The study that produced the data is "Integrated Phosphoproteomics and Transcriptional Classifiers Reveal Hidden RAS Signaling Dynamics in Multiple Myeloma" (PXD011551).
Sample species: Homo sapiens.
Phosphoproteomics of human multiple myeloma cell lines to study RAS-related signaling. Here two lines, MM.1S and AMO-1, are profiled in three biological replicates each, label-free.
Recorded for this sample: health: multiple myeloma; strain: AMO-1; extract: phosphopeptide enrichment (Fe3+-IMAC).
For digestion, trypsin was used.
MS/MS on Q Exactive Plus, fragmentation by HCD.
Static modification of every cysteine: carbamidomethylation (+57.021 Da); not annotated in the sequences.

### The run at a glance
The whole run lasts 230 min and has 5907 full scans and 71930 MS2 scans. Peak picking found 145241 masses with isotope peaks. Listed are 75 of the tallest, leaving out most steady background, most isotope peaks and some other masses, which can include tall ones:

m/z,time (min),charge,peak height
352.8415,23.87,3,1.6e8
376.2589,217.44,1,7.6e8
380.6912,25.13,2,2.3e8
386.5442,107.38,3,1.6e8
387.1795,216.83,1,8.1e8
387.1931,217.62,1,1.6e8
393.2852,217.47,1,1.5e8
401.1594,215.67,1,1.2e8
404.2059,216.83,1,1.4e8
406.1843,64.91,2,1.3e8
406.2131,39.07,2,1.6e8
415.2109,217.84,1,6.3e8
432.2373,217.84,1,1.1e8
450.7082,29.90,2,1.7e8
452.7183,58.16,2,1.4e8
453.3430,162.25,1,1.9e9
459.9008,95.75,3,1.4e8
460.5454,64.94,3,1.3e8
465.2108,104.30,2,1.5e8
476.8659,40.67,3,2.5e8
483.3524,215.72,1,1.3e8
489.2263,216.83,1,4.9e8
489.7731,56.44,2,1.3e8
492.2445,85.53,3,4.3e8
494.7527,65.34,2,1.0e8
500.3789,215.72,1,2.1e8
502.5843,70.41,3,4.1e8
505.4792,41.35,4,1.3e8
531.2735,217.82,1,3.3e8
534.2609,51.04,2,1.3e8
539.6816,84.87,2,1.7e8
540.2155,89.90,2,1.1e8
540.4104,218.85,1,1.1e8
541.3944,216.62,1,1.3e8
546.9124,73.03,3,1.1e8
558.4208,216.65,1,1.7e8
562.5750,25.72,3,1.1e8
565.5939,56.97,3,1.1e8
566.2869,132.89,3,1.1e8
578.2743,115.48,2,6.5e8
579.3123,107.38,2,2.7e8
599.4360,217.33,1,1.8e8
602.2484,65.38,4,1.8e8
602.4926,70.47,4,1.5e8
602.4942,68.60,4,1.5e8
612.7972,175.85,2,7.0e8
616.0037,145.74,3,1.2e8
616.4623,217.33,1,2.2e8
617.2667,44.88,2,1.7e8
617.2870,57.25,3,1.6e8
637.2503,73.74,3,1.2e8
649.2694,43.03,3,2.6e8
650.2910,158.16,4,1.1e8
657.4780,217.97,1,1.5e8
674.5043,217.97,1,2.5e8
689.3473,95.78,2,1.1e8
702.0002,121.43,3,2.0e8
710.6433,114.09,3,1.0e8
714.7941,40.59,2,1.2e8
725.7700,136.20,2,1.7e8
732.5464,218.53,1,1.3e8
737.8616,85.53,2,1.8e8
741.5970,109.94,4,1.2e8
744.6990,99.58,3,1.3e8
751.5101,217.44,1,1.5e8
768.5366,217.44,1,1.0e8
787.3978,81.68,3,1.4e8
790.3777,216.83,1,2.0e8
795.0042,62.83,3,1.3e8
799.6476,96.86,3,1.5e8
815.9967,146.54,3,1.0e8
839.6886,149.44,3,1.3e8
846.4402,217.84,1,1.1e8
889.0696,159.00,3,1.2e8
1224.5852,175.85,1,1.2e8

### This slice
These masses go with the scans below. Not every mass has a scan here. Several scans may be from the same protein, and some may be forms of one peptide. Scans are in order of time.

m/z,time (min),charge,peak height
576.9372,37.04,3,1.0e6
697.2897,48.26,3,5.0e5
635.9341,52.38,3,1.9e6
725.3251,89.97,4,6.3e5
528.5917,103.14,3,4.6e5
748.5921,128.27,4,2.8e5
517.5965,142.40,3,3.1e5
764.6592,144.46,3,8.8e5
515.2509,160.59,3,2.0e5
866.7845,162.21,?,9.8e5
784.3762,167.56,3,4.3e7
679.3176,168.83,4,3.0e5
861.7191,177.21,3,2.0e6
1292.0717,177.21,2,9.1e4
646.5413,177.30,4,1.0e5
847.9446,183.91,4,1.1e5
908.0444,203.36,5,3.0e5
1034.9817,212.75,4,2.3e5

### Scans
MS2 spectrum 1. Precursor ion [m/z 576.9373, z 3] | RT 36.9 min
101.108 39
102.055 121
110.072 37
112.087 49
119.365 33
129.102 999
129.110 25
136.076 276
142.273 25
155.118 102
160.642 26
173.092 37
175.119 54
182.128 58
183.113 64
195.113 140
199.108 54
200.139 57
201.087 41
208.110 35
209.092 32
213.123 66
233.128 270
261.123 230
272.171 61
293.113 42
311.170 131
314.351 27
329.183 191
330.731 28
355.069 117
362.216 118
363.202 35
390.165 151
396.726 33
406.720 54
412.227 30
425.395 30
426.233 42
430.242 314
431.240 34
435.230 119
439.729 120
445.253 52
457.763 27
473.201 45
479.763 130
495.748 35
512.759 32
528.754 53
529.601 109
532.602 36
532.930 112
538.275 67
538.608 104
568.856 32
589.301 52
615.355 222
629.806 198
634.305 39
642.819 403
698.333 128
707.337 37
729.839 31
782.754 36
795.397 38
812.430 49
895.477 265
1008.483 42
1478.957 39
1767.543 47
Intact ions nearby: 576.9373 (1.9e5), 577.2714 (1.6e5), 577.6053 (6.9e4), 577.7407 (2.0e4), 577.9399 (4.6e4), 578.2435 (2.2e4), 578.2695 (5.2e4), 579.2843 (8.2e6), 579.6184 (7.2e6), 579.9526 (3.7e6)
Fragment ions: 175.12 y1, 272.17 y2, 430.24 y4, 615.36 y6, 200.14 b2, 329.18 b3, 426.23 b4, 589.30 b5, 412.23 y4-H2O, 363.20 y7-H2O^2+, 812.43 y8-H3PO4, 406.72 y8-H3PO4^2+, 182.13 b2-H2O, 183.11 b2-NH3, 311.17 b3-H2O, 629.81 b12-H3PO4^2+, 101.11 a1, 390.17 internal-EPY, 102.06 E immonium, 112.09 R-NH3 immonium, 136.08 Y immonium
Likeliest peptide: KAEPYETS(+79.97)QGKGTPR (confident)
Source protein: Serine/threonine-protein kinase tousled-like 2 (TLK2, Q86UE8)

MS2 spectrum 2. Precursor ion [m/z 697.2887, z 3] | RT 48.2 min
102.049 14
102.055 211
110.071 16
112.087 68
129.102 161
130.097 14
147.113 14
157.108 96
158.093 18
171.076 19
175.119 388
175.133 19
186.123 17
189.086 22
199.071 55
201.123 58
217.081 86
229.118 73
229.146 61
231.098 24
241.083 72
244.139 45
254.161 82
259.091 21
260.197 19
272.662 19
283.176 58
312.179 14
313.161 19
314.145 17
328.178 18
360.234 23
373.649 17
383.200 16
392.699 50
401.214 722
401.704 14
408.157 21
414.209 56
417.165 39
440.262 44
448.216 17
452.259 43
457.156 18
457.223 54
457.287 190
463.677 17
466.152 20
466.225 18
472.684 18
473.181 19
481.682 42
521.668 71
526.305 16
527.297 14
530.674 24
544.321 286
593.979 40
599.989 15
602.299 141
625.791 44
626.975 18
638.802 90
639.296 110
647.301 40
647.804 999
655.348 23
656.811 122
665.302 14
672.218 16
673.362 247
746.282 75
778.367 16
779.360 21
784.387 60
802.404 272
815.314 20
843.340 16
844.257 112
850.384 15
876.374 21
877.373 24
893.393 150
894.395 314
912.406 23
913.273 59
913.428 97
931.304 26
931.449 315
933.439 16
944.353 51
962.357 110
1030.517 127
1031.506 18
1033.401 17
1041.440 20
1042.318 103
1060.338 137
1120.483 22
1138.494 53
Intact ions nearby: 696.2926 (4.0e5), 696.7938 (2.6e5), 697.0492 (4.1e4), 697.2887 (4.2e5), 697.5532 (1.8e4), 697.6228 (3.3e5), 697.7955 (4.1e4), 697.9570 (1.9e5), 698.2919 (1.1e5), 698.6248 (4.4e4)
Fragment ions: 175.12 y1, 360.23 y3, 457.29 y4, 229.15 y4^2+, 544.32 y5, 272.66 y5^2+, 673.36 y6, 802.40 y7, 401.70 y7^2+, 931.45 y8, 466.23 y8^2+, 1030.52 y9, 244.14 b2, 672.22 b5, 844.26 b7, 931.30 b8, 466.15 b8^2+, 1060.34 b9, 530.67 b9^2+, 157.11 y1-H2O, 158.09 y1-NH3, 440.26 y4-NH3, 526.31 y5-H2O, 527.30 y5-NH3, 655.35 y6-H2O, 328.18 y6-H2O^2+, 784.39 y7-H2O, 392.70 y7-H2O^2+, 913.43 y8-H2O, 457.22 y8-H2O^2+, 313.16 b3-H3PO4, 414.21 b4-H3PO4, 746.28 b7-H3PO4, 373.65 b7-H3PO4^2+, 913.27 b8-H2O, 417.17 b8-H3PO4^2+, 962.36 b9-H3PO4, 1042.32 b9-H2O, 481.68 b9-H3PO4^2+, 521.67 b9-H2O^2+, 186.12 internal-GK, 189.09 internal-SE-CO, 199.07 internal-SE-H2O, 201.12 internal-EV-CO, 217.08 internal-SE, 229.12 internal-EV, 231.10 internal-EE-CO, 241.08 internal-EE-H2O, 259.09 internal-EE, 283.18 internal-PGK, 102.06 E immonium, 112.09 R-NH3 immonium
Likeliest peptide: SRS(+79.97)TCGDSEVEEESPGKR (leaning); alternatively SRST(+79.97)CGDSEVEEESPGKR (doubtful)
Source protein: Bromodomain-containing protein 1 (BRD1, O95696)

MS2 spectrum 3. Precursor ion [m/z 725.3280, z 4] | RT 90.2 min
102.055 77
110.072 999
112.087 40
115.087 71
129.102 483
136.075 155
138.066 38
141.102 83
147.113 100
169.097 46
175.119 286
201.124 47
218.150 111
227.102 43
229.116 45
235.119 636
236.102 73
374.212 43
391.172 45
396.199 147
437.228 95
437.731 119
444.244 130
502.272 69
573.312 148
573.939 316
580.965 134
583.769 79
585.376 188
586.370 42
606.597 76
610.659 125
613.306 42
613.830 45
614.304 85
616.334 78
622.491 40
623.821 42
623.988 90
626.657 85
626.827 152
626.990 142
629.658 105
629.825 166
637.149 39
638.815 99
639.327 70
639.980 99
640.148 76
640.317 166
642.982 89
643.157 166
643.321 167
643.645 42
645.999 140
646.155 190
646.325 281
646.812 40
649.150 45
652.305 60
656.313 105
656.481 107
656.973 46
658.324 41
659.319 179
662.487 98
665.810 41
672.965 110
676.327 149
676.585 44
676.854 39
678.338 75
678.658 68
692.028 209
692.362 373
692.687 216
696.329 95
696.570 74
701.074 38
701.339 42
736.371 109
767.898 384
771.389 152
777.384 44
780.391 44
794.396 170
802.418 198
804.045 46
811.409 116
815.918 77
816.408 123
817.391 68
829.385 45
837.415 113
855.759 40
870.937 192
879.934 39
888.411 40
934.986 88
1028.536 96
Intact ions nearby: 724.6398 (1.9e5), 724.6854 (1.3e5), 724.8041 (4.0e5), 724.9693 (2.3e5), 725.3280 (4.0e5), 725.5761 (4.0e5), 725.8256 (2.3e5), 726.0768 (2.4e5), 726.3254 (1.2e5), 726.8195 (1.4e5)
Fragment ions: 175.12 y1, 374.21 y3, 502.27 y4, 573.31 y5, 736.37 y6, 837.42 y7, 767.90 y13^2+, 656.31 y16^3+, 804.05 y20^3+, 235.12 b2, 802.42 y14-H3PO4^2+, 870.94 y15-H3PO4^2+, 934.99 y16-H3PO4^2+, 391.17 b4-H3PO4, 102.06 E immonium, 110.07 H immonium, 112.09 R-NH3 immonium, 136.08 Y immonium
Likeliest peptide: HPSS(+79.97)PCSVKHS(+79.97)PTRETLTYAQAQR (leaning); alternatively HPS(+79.97)SPCSVKHS(+79.97)PTRETLTYAQAQR (doubtful); alternatively HPSSPCS(+79.97)VKHS(+79.97)PTRETLTYAQAQR (doubtful)
Source protein: Bromodomain-containing protein 1 (BRD1, O95696)

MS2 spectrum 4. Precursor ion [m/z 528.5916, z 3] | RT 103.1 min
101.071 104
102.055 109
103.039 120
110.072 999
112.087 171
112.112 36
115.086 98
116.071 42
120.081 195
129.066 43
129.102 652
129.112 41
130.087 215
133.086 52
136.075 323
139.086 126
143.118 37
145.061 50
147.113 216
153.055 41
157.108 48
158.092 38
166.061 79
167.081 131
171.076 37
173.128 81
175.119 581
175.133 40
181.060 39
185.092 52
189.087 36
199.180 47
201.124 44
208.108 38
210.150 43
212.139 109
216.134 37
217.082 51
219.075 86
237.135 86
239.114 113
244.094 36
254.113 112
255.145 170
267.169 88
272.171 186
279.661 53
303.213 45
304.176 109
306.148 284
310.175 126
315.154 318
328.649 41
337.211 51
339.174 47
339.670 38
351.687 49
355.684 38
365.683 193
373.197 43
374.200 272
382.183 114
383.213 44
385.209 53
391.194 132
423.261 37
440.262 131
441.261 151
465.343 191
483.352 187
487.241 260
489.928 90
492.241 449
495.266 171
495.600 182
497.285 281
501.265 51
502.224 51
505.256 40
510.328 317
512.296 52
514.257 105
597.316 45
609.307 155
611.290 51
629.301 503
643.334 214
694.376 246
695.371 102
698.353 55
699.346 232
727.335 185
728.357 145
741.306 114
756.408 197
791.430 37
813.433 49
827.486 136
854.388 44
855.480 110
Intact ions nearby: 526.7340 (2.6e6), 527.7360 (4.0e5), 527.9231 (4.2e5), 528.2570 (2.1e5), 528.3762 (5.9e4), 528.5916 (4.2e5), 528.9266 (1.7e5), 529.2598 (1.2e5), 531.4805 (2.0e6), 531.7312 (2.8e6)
Fragment ions: 147.11 y1, 310.18 y2, 423.26 y3, 597.32 y5, 694.38 y6, 791.43 y7, 728.36 y12^2+, 512.30 b4, 129.10 y1-H2O, 130.09 y1-NH3, 339.17 y6-NH3^2+, 382.18 b3-NH3, 495.27 b4-NH3, 609.31 b5-NH3, 101.07 a1, 112.09 R-NH3 immonium, 129.11 R immonium, 136.08 Y immonium
Likeliest peptide: QNRLNS(+79.97)PPSSIYK (confident)
Source protein: Fibronectin type III domain-containing protein 3B (FNDC3B, Q53EP0)

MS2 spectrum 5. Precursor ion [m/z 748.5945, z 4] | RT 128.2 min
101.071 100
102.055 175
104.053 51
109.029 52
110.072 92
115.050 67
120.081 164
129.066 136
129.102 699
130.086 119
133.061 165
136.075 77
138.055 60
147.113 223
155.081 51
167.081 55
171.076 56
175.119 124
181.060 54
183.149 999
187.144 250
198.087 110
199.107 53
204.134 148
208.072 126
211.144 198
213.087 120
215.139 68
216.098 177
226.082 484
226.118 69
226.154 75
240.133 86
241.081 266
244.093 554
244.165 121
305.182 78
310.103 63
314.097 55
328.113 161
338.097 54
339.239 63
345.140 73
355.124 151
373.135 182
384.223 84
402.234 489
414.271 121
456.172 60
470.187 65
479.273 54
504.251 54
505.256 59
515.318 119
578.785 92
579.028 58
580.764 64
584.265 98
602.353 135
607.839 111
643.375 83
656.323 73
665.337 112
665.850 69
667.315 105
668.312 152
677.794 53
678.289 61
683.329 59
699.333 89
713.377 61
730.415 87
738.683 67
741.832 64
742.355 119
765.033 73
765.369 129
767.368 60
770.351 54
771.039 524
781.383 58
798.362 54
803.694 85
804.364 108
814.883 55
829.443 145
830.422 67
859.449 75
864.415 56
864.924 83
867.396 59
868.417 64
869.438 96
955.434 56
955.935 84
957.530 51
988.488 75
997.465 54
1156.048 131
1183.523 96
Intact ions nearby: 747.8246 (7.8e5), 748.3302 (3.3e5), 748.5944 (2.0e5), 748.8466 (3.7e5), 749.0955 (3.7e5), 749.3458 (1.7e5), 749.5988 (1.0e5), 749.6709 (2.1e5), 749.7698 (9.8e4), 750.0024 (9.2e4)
Fragment ions: -
Likeliest peptide: unidentified

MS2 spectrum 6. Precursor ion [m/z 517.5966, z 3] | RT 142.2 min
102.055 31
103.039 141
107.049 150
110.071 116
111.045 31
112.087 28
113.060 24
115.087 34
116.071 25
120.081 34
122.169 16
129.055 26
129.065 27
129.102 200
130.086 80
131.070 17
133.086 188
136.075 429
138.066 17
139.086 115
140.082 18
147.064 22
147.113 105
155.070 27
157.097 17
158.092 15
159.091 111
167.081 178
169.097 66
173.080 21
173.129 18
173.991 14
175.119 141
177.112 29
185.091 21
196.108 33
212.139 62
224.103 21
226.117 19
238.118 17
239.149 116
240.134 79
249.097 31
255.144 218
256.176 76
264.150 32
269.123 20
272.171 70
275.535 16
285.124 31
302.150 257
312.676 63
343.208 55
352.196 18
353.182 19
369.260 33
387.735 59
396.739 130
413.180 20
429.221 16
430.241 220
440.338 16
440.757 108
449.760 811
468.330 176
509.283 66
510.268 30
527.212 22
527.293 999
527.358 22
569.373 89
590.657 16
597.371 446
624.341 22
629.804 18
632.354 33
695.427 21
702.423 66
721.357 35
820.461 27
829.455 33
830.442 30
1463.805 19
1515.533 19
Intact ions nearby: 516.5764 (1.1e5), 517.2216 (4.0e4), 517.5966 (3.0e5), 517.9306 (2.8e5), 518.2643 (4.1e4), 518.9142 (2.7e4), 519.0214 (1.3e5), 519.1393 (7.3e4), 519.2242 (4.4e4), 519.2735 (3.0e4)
Fragment ions: 175.12 y1, 272.17 y2, 343.21 y3, 430.24 y4, 527.29 y5, 264.15 y5^2+, 624.34 y6, 312.68 y6^2+, 256.18 b2, 369.26 b3, 468.33 b4, 597.37 b5, 158.09 y1-NH3, 255.14 y2-NH3, 509.28 y5-H2O, 510.27 y5-NH3, 239.15 b2-NH3, 120.08 b2-NH3^2+, 829.46 b7-H3PO4, 569.37 a5, 157.10 internal-PS-CO, 167.08 internal-PS-H2O, 169.10 internal-AP, 185.09 internal-PS, 353.18 internal-PPSA, 102.06 E immonium, 112.09 R-NH3 immonium, 136.08 Y immonium
Likeliest peptide: VRIVEYS(+79.97)PPSAPR (confident)
Source protein: Bromodomain-containing protein 1 (BRD1, O95696)

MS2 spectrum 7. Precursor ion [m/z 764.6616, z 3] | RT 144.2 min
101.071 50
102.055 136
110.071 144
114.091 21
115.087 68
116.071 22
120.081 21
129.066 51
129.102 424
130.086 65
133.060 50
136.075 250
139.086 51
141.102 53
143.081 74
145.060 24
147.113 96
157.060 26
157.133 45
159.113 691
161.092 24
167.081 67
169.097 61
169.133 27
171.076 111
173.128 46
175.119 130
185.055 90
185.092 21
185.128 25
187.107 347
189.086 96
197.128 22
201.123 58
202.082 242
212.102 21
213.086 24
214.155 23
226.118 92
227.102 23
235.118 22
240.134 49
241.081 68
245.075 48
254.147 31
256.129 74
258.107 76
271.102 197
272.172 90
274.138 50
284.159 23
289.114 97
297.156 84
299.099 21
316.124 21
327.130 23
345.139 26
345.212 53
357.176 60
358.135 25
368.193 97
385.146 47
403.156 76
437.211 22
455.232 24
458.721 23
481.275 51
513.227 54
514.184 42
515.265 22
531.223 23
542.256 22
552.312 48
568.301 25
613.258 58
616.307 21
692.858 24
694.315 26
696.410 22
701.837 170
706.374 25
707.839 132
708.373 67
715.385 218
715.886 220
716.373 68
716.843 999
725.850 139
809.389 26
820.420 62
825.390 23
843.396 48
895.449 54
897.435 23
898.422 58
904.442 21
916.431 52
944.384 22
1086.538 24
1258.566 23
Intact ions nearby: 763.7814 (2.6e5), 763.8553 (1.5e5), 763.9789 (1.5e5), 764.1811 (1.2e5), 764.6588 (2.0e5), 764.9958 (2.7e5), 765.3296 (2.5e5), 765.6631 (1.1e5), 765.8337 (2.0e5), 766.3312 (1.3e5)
Fragment ions: 133.06 y1, 187.11 b2, 274.14 b3, 916.43 b11, 202.08 y2-H3PO4, 289.11 y3-H3PO4, 169.10 b2-H2O, 256.13 b3-H2O, 357.18 b4-H2O, 898.42 b11-H2O, 159.11 a2, 226.12 internal-PAG, 297.16 internal-PAGA, 316.12 internal-SNN, 368.19 internal-PAGAA, 403.16 internal-SNNS, 481.28 internal-PAGAAI
Likeliest peptide: SVSTSSPAGAAIASTSGASNNSSS(+79.97)N (leaning); alternatively SVSTSSPAGAAIASTSGASNNSS(+79.97)SN (doubtful)
Source protein: Serine/threonine-protein kinase tousled-like 2 (TLK2, Q86UE8), if the peptide is right

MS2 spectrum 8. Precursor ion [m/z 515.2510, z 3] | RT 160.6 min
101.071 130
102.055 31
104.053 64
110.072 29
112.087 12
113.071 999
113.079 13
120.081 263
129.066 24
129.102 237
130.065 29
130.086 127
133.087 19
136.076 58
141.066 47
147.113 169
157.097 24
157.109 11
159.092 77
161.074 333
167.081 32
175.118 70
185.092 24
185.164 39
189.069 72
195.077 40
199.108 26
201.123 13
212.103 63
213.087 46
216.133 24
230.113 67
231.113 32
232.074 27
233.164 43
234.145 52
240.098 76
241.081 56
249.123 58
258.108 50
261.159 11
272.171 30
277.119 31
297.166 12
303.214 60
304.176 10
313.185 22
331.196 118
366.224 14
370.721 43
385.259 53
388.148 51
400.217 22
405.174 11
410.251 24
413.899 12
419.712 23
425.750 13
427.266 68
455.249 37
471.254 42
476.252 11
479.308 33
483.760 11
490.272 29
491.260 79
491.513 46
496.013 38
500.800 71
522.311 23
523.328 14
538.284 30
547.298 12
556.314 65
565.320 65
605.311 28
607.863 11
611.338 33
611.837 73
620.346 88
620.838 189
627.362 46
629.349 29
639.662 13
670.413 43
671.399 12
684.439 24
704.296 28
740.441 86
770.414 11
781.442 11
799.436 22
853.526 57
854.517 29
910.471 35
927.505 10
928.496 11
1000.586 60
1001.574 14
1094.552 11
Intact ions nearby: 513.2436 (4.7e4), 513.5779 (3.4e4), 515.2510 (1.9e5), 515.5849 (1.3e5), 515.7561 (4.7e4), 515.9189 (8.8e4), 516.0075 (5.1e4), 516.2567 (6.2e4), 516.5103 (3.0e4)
Fragment ions: 147.11 y1, 234.15 y2, 331.20 y3, 419.71 y7^2+, 476.25 y8^2+, 189.07 b2, 129.10 y1-H2O, 130.09 y1-NH3, 216.13 y2-H2O, 313.19 y3-H2O, 157.10 y3-H2O^2+, 400.22 y4-H3PO4, 471.25 y5-H3PO4, 627.36 y6-H3PO4, 740.44 y7-H3PO4, 370.72 y7-H3PO4^2+, 853.53 y8-H3PO4, 427.27 y8-H3PO4^2+, 1000.59 y9-H3PO4, 500.80 y9-H3PO4^2+, 565.32 y10-H3PO4^2+, 629.35 y11-H3PO4^2+, 161.07 a2, 405.17 internal-QEF, 101.07 Q immonium, 102.06 E immonium, 104.05 M immonium, 112.09 R-NH3 immonium, 120.08 F immonium
Likeliest peptide: GMQEFLLRAS(+79.97)PSK (confident)
Source protein: Nuclear GTPase SLIP-GC (NUGGC, Q68CJ6)

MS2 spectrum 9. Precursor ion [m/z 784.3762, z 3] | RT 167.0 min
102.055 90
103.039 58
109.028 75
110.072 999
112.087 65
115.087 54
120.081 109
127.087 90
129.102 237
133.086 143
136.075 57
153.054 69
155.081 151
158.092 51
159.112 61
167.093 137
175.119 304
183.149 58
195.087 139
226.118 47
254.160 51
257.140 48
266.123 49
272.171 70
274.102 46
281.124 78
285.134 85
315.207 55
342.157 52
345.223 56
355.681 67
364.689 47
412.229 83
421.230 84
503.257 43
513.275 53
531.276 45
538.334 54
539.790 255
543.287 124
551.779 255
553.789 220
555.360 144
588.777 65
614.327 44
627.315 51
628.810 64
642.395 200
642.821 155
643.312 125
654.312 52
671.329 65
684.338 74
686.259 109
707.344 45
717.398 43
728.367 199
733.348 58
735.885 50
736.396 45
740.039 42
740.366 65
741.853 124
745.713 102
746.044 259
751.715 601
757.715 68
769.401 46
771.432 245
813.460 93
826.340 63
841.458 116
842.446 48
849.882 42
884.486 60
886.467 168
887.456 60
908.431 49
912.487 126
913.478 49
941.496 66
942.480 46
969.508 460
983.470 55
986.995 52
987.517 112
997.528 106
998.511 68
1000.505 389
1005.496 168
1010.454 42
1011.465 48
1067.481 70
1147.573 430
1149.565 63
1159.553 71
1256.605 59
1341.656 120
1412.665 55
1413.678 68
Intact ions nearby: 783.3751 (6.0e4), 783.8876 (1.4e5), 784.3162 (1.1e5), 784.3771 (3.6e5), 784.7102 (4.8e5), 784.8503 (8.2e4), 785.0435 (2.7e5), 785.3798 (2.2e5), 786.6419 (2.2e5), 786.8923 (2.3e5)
Fragment ions: 175.12 y1, 908.43 y7, 1005.50 y8, 503.26 y8^2+, 551.78 y9^2+, 1159.55 y10, 1256.61 y11, 628.81 y11^2+, 1147.57 y21^2+, 155.08 b2, 158.09 y1-NH3, 281.12 b4-H3PO4, 997.53 b11-H3PO4, 983.47 b20-H3PO4^2+, 127.09 a2, 751.72 parent-H3PO4^3+, 226.12 internal-APG, 102.06 E immonium, 112.09 R-NH3 immonium, 120.08 F immonium
Likeliest peptide: GPGS(+79.97)PPRTPPAPGPPSFEEQLR (leaning); alternatively GPGSPPRT(+79.97)PPAPGPPSFEEQLR (doubtful)
Source protein: Ankyrin repeat domain-containing protein 13D (ANKRD13D, Q6ZTN6)

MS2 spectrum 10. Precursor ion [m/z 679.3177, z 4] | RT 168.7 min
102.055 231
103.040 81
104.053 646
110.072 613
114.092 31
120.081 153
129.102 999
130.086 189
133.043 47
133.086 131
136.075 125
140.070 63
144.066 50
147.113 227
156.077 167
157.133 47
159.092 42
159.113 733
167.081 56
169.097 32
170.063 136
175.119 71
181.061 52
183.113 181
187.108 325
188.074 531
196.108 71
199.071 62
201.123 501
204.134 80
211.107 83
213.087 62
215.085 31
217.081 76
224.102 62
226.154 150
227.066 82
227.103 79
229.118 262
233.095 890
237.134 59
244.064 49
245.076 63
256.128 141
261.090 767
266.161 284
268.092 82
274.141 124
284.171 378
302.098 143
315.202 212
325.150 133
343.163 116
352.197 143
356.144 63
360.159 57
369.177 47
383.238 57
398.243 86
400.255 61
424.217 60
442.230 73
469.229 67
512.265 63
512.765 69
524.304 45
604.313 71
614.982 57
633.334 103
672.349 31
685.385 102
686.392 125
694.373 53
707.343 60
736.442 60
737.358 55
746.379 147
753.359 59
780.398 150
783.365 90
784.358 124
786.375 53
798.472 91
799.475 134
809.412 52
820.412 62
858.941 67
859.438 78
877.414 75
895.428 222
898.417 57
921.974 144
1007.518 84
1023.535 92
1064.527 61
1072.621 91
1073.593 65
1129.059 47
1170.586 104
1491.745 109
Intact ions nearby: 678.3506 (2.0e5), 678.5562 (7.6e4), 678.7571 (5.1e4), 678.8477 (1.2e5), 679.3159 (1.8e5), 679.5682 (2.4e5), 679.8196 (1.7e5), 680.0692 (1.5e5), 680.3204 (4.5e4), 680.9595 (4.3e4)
Fragment ions: 147.11 y1, 284.17 y2, 383.24 y3, 633.33 y5, 780.40 y6, 895.43 y7, 512.27 y8^2+, 1491.75 y12, 746.38 y12^2+, 261.09 b2, 360.16 b3, 129.10 y1-H2O, 130.09 y1-NH3, 266.16 y2-H2O, 877.41 y7-H2O, 921.97 y16-H3PO4^2+, 1064.53 y19-H3PO4^2+, 1129.06 y20-H3PO4^2+, 233.10 a2, 302.10 internal-EDG, 343.16 internal-DGLG, 356.14 internal-PEE, 469.23 internal-PEEI, 694.37 internal-PKPEEI, 102.06 E immonium, 104.05 M immonium, 110.07 H immonium, 120.08 F immonium, 136.08 Y immonium, 512.77 y8^2+ 13C
Likeliest peptide: MEVEDGLGS(+79.97)PKPEEIKDFSYVHK (confident)
Source protein: Mediator of RNA polymerase II transcription subunit 13-like (MED13L, Q71F56)

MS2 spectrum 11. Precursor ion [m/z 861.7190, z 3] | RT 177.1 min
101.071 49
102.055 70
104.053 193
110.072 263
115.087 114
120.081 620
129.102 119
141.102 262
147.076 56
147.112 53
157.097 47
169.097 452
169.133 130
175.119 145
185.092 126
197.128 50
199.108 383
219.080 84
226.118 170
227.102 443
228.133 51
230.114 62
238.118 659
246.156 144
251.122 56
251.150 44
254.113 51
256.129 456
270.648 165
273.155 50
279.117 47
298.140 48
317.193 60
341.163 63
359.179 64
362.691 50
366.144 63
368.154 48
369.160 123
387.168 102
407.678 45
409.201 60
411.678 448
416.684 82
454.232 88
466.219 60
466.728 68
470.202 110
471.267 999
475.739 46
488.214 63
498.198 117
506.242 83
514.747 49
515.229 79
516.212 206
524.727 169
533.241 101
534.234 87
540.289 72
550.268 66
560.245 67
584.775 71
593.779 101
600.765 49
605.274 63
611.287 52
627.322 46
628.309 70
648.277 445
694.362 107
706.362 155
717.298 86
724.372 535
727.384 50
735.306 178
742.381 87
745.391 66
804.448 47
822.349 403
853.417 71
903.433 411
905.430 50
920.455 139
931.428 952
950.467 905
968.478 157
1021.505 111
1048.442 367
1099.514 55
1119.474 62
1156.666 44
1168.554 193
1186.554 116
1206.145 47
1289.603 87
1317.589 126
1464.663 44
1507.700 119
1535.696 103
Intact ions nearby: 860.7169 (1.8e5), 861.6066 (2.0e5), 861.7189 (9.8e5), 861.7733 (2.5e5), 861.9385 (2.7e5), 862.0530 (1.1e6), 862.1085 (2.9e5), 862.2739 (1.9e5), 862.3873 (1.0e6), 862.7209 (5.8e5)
Fragment ions: 175.12 y1, 246.16 y2, 317.19 y3, 471.27 y5, 822.35 y8, 411.68 y8^2+, 1048.44 y10, 524.73 y10^2+, 1119.47 y11, 560.25 y11^2+, 648.28 b6, 735.31 b7, 368.15 b7^2+, 416.68 b8^2+, 931.43 b9, 466.22 b9^2+, 514.75 b10^2+, 1099.51 b11, 550.27 b11^2+, 1186.55 b12, 593.78 b12^2+, 1317.59 b13, 1464.66 b14, 1535.70 b15, 540.29 y6-H3PO4, 270.65 y6-H3PO4^2+, 627.32 y7-H3PO4, 724.37 y8-H3PO4, 362.69 y8-H3PO4^2+, 853.42 y9-H3PO4, 950.47 y10-H3PO4, 475.74 y10-H3PO4^2+, 516.21 y10-NH3^2+, 1021.51 y11-H3PO4, 717.30 b7-H2O, 407.68 b8-H2O^2+, 584.78 b12-H2O^2+, 903.43 a9, 1289.60 a13, 1507.70 a15, 141.10 internal-PA-CO, 157.10 internal-SP-CO, 169.10 internal-PA, 169.13 internal-PV-CO, 185.09 internal-SP, 197.13 internal-PV, 199.11 internal-PE-CO, 219.08 internal-SM, 226.12 internal-PGA, 227.10 internal-PE, 238.12 internal-PAS-H2O, 251.12 internal-MF-CO, 256.13 internal-PAS, 279.12 internal-MF, 298.14 internal-APE, 387.17 internal-PASM, 534.23 internal-PASMF, 605.27 internal-PASMFA, 102.06 E immonium, 104.05 M immonium, 120.08 F immonium
Likeliest peptide: SRSAMDSPVPASMFAPEPSS(+79.97)PGAAR (confident)
Source protein: GTP-binding protein 1 (GTPBP1, O00178)

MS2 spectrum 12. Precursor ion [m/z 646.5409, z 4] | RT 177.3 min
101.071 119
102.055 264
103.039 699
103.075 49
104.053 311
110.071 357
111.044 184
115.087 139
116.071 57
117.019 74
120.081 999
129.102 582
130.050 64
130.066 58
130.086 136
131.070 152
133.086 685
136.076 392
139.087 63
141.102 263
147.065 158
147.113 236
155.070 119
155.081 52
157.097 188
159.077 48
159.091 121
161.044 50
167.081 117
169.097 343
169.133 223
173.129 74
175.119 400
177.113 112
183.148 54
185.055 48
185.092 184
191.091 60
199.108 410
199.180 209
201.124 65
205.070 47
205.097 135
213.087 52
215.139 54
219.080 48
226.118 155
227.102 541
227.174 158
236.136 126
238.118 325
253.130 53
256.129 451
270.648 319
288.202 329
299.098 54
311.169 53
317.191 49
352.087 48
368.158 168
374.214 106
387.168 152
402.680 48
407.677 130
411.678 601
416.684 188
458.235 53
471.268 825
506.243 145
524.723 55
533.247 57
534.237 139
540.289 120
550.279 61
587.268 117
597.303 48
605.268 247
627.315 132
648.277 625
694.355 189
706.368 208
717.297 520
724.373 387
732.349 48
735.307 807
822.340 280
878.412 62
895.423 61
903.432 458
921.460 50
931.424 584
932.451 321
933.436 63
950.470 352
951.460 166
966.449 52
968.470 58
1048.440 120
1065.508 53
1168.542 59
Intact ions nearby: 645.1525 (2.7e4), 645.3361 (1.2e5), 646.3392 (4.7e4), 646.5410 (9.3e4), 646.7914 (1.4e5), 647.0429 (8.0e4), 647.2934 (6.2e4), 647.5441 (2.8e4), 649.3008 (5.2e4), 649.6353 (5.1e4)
Same neutral mass as scan 11, at another charge and at about the same time. Recurring here: that scan's b9, y1, y3, y5, y8, y8^2+, y10 and y10^2+.
Fragment ions: 175.12 y1, 317.19 y3, 374.21 y4, 471.27 y5, 236.14 y5^2+, 822.34 y8, 411.68 y8^2+, 1048.44 y10, 524.72 y10^2+, 533.25 b5, 648.28 b6, 735.31 b7, 368.16 b7^2+, 416.68 b8^2+, 931.42 b9, 540.29 y6-H3PO4, 270.65 y6-H3PO4^2+, 627.32 y7-H3PO4, 724.37 y8-H3PO4, 402.68 y8-H2O^2+, 950.47 y10-H3PO4, 717.30 b7-H2O, 407.68 b8-H2O^2+, 1168.54 b12-H2O, 903.43 a9, 141.10 internal-PA-CO, 155.08 internal-PG, 157.10 internal-SP-CO, 159.08 internal-SA, 167.08 internal-SP-H2O, 169.10 internal-PA, 185.09 internal-SP, 199.11 internal-PE-CO, 219.08 internal-SM, 226.12 internal-PGA, 227.10 internal-PE, 238.12 internal-PAS-H2O, 256.13 internal-PAS, 352.09 internal-PSS(+79.97), 387.17 internal-PASM, 534.24 internal-PASMF, 102.06 E immonium, 104.05 M immonium, 120.08 F immonium
Likeliest peptide: SRSAMDSPVPASMFAPEPSS(+79.97)PGAAR (confident)
Source protein: GTP-binding protein 1 (GTPBP1, O00178)

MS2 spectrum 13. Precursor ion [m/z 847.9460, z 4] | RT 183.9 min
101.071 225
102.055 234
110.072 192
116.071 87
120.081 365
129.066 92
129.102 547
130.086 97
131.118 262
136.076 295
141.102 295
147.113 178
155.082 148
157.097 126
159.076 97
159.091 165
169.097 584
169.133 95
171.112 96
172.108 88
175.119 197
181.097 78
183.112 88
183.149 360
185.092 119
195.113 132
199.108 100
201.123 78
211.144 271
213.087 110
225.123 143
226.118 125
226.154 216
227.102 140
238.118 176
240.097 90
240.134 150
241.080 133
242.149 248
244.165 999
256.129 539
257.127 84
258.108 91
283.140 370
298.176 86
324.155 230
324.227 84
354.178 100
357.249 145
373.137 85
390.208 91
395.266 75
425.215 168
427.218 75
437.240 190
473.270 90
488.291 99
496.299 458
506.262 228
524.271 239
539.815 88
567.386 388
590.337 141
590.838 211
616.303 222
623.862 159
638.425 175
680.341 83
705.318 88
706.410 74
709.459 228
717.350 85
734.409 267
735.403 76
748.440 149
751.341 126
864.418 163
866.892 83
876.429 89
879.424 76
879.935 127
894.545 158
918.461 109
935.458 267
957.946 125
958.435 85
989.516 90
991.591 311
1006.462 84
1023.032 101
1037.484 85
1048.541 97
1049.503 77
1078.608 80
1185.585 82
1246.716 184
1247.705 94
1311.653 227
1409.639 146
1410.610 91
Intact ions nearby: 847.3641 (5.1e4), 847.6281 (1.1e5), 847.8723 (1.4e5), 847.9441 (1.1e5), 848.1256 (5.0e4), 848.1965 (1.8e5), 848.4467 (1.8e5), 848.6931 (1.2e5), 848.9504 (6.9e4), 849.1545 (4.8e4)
Fragment ions: 147.11 y1, 244.17 y2, 357.25 y3, 567.39 y5, 638.43 y6, 709.46 y7, 894.55 y9, 991.59 y10, 496.30 y10^2+, 539.82 y11^2+, 1246.72 y13, 623.86 y13^2+, 129.10 b2^2+, 1409.64 b13, 705.32 b13^2+, 866.89 b16^2+, 130.09 y1-NH3, 226.15 y2-H2O, 1311.65 b13-H3PO4, 957.95 b18-H2O^2+, 958.44 b18-NH3^2+, 1006.46 b19-H2O^2+, 1023.03 b20-H3PO4^2+, 238.12 internal-PAS-H2O, 240.10 internal-AEG-H2O, 240.13 internal-AAP, 256.13 internal-PAS, 258.11 internal-AEG, 283.14 internal-PGQ, 298.18 internal-LSP, 324.16 internal-PPE, 324.23 internal-PLL, 354.18 internal-PGQA, 373.14 internal-QED, 395.27 internal-APLL, 425.22 internal-PGQAA, 427.22 internal-PELS, 437.24 internal-PPEL, 524.27 internal-PPELS, 101.07 Q immonium, 102.06 E immonium
Likeliest peptide: KKVS(+79.97)ASAEGVQEDPPELSPIPASPGQAAPLLPK (tentative); alternatively KKVSAS(+79.97)AEGVQEDPPELSPIPASPGQAAPLLPK (tentative)
Source protein: NUAK family SNF1-like kinase 2 (NUAK2, Q9H093)

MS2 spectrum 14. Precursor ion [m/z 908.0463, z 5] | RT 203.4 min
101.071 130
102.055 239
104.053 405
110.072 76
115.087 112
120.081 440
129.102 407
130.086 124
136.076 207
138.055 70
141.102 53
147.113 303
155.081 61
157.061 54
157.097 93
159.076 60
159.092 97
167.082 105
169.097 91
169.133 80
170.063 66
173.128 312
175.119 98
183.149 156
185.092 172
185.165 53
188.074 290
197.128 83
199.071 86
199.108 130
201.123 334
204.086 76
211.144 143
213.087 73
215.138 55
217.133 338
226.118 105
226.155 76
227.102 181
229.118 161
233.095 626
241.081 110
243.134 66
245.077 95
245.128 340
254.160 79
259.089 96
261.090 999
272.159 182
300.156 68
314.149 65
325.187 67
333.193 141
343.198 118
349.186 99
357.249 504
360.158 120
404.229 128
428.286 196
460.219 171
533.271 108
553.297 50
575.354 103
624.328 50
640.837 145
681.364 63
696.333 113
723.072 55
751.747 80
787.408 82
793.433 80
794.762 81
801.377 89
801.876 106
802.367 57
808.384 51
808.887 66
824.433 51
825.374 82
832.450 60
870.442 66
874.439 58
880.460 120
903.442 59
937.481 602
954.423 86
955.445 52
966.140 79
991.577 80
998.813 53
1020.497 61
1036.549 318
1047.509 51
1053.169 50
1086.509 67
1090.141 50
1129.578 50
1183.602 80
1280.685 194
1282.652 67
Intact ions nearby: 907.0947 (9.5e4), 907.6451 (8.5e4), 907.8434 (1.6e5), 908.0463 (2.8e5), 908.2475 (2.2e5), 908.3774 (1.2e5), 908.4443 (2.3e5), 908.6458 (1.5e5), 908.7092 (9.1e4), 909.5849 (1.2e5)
Fragment ions: 147.11 y1, 357.25 y3, 428.29 y4, 575.35 y5, 793.43 y7, 880.46 y8, 937.48 y9, 1036.55 y10, 640.84 y12^2+, 870.44 y16^2+, 261.09 b2, 360.16 b3, 129.10 y1-H2O, 130.09 y1-NH3, 233.10 a2, 460.22 internal-PSFQ, 101.07 Q immonium, 102.06 E immonium, 104.05 M immonium, 110.07 H immonium, 120.08 F immonium, 136.08 Y immonium
Likeliest peptide: MEVEDGLGS(+79.97)PKPEEIKDFSYVHKVPSFQPFVGSSMFAPLK at M+2 (leaning); alternatively MEVEDGLGSPKPEEIKDFSY(+79.97)VHKVPSFQPFVGSSMFAPLK at M+2 (doubtful); alternatively MEVEDGLGSPKPEEIKDFS(+79.97)YVHKVPSFQPFVGSSMFAPLK at M+2 (doubtful)
Source protein: Mediator of RNA polymerase II transcription subunit 13-like (MED13L, Q71F56)

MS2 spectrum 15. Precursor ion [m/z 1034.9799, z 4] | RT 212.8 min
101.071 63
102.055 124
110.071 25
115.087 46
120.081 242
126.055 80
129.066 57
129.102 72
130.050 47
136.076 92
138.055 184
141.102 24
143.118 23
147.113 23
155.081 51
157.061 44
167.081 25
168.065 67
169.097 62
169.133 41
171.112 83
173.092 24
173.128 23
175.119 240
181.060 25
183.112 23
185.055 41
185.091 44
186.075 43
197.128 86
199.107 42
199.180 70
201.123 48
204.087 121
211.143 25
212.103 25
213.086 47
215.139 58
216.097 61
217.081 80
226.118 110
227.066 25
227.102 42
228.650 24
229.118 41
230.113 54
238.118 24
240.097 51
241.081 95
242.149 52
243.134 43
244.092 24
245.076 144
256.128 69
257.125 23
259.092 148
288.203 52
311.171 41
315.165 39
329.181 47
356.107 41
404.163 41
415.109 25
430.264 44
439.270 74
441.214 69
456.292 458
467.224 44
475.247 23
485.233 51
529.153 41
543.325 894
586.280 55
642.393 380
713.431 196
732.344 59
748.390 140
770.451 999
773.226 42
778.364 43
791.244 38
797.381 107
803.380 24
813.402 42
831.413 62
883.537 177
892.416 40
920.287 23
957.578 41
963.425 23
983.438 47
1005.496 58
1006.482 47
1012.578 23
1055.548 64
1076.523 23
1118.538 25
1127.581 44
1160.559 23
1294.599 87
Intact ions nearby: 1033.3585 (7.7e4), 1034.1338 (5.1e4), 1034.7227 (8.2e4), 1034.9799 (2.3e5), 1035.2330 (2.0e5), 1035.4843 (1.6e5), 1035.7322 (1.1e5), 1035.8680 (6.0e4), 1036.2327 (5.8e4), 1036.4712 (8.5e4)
Fragment ions: 175.12 y1, 288.20 y2, 456.29 y4, 228.65 y4^2+, 543.33 y5, 642.39 y6, 713.43 y7, 770.45 y8, 883.54 y9, 1012.58 y10, 129.07 b2, 216.10 b3, 831.41 b9, 439.27 y4-NH3, 485.23 b6-H2O, 586.28 b7-H2O, 813.40 b9-H2O, 101.07 a2, 141.10 internal-AP-CO, 143.12 internal-LG-CO, 167.08 internal-SP-H2O, 169.10 internal-AP, 171.11 internal-LG, 173.13 internal-SL-CO, 183.11 internal-SL-H2O, 185.09 internal-SP, 197.13 internal-LT-H2O, 201.12 internal-SL, 212.10 internal-TQ-H2O, 215.14 internal-LT, 217.08 internal-TD, 227.07 internal-DE-H2O, 229.12 internal-DL, 230.11 internal-TQ, 238.12 internal-SPA-H2O, 242.15 internal-LGA, 243.13 internal-EL, 245.08 internal-DE, 256.13 internal-SPA, 311.17 internal-TQV-H2O, 315.17 internal-GAVS, 329.18 internal-TQV, 102.06 E immonium, 110.07 H immonium, 120.08 F immonium
Likeliest peptide: AGSSSLTQVTDLAPS(+79.97)LHDLDNIFDNSDDDELGAVSPALR at M+1 (doubtful); alternatively AGSSSLTQVTDLAPSLHDLDNIFDNS(+79.97)DDDELGAVSPALR at M+1 (doubtful); alternatively AGSSSLTQVT(+79.97)DLAPSLHDLDNIFDNSDDDELGAVSPALR at M+1 (doubtful); alternatively AGSSS(+79.97)LTQVTDLAPSLHDLDNIFDNSDDDELGAVSPALR at M+1 (doubtful)
Source protein: Mediator of RNA polymerase II transcription subunit 13-like (MED13L, Q71F56), if the peptide is right

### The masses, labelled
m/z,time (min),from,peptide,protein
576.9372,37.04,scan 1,KAEPYETS(+79.97)QGKGTPR,TLK2
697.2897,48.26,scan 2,SRS(+79.97)TCGDSEVEEESPGKR (site uncertain),BRD1
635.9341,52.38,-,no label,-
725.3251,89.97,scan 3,HPSS(+79.97)PCSVKHS(+79.97)PTRETLTYAQAQR (site uncertain),BRD1
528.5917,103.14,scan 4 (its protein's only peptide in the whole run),QNRLNS(+79.97)PPSSIYK,FNDC3B (rests on one peptide)
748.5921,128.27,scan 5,no label,-
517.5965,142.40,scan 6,VRIVEYS(+79.97)PPSAPR,BRD1
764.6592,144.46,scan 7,SVSTSSPAGAAIASTSGASNNSSS(+79.97)N (uncertain),"TLK2, if the peptide is right"
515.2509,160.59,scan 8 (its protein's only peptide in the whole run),GMQEFLLRAS(+79.97)PSK,NUGGC (rests on one peptide)
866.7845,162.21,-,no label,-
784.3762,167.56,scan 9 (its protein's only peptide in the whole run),GPGS(+79.97)PPRTPPAPGPPSFEEQLR (site uncertain),ANKRD13D (rests on one peptide)
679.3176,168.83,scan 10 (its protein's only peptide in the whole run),MEVEDGLGS(+79.97)PKPEEIKDFSYVHK,MED13L (rests on one peptide)
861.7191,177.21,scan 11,SRSAMDSPVPASMFAPEPSS(+79.97)PGAAR,GTPBP1
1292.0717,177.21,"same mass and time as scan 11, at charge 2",SRSAMDSPVPASMFAPEPSS(+79.97)PGAAR,GTPBP1
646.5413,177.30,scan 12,SRSAMDSPVPASMFAPEPSS(+79.97)PGAAR,GTPBP1
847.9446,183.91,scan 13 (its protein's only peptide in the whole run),KKVS(+79.97)ASAEGVQEDPPELSPIPASPGQAAPLLPK (site uncertain),NUAK2 (rests on one peptide)
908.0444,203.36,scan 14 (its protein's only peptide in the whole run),MEVEDGLGS(+79.97)PKPEEIKDFSYVHKVPSFQPFVGSSMFAPLK at M+2 (site uncertain),MED13L (rests on one peptide)
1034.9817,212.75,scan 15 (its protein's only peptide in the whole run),AGSSSLTQVTDLAPS(+79.97)LHDLDNIFDNSDDDELGAVSPALR at M+1 (only a guess),"MED13L, if the peptide is right (rests on one peptide)"

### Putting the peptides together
- Scans 2, 3 and 6: 3 peptides of Bromodomain-containing protein 1 (BRD1, O95696). These scans cover residues 15-38, 122-134 and 801-818 of its 1058 residues.
- Scans 10 and 14: 2 peptides of Mediator of RNA polymerase II transcription subunit 13-like (MED13L, Q71F56). These scans cover residues 915-954 of its 2210 residues. Scan 15 may belong here too.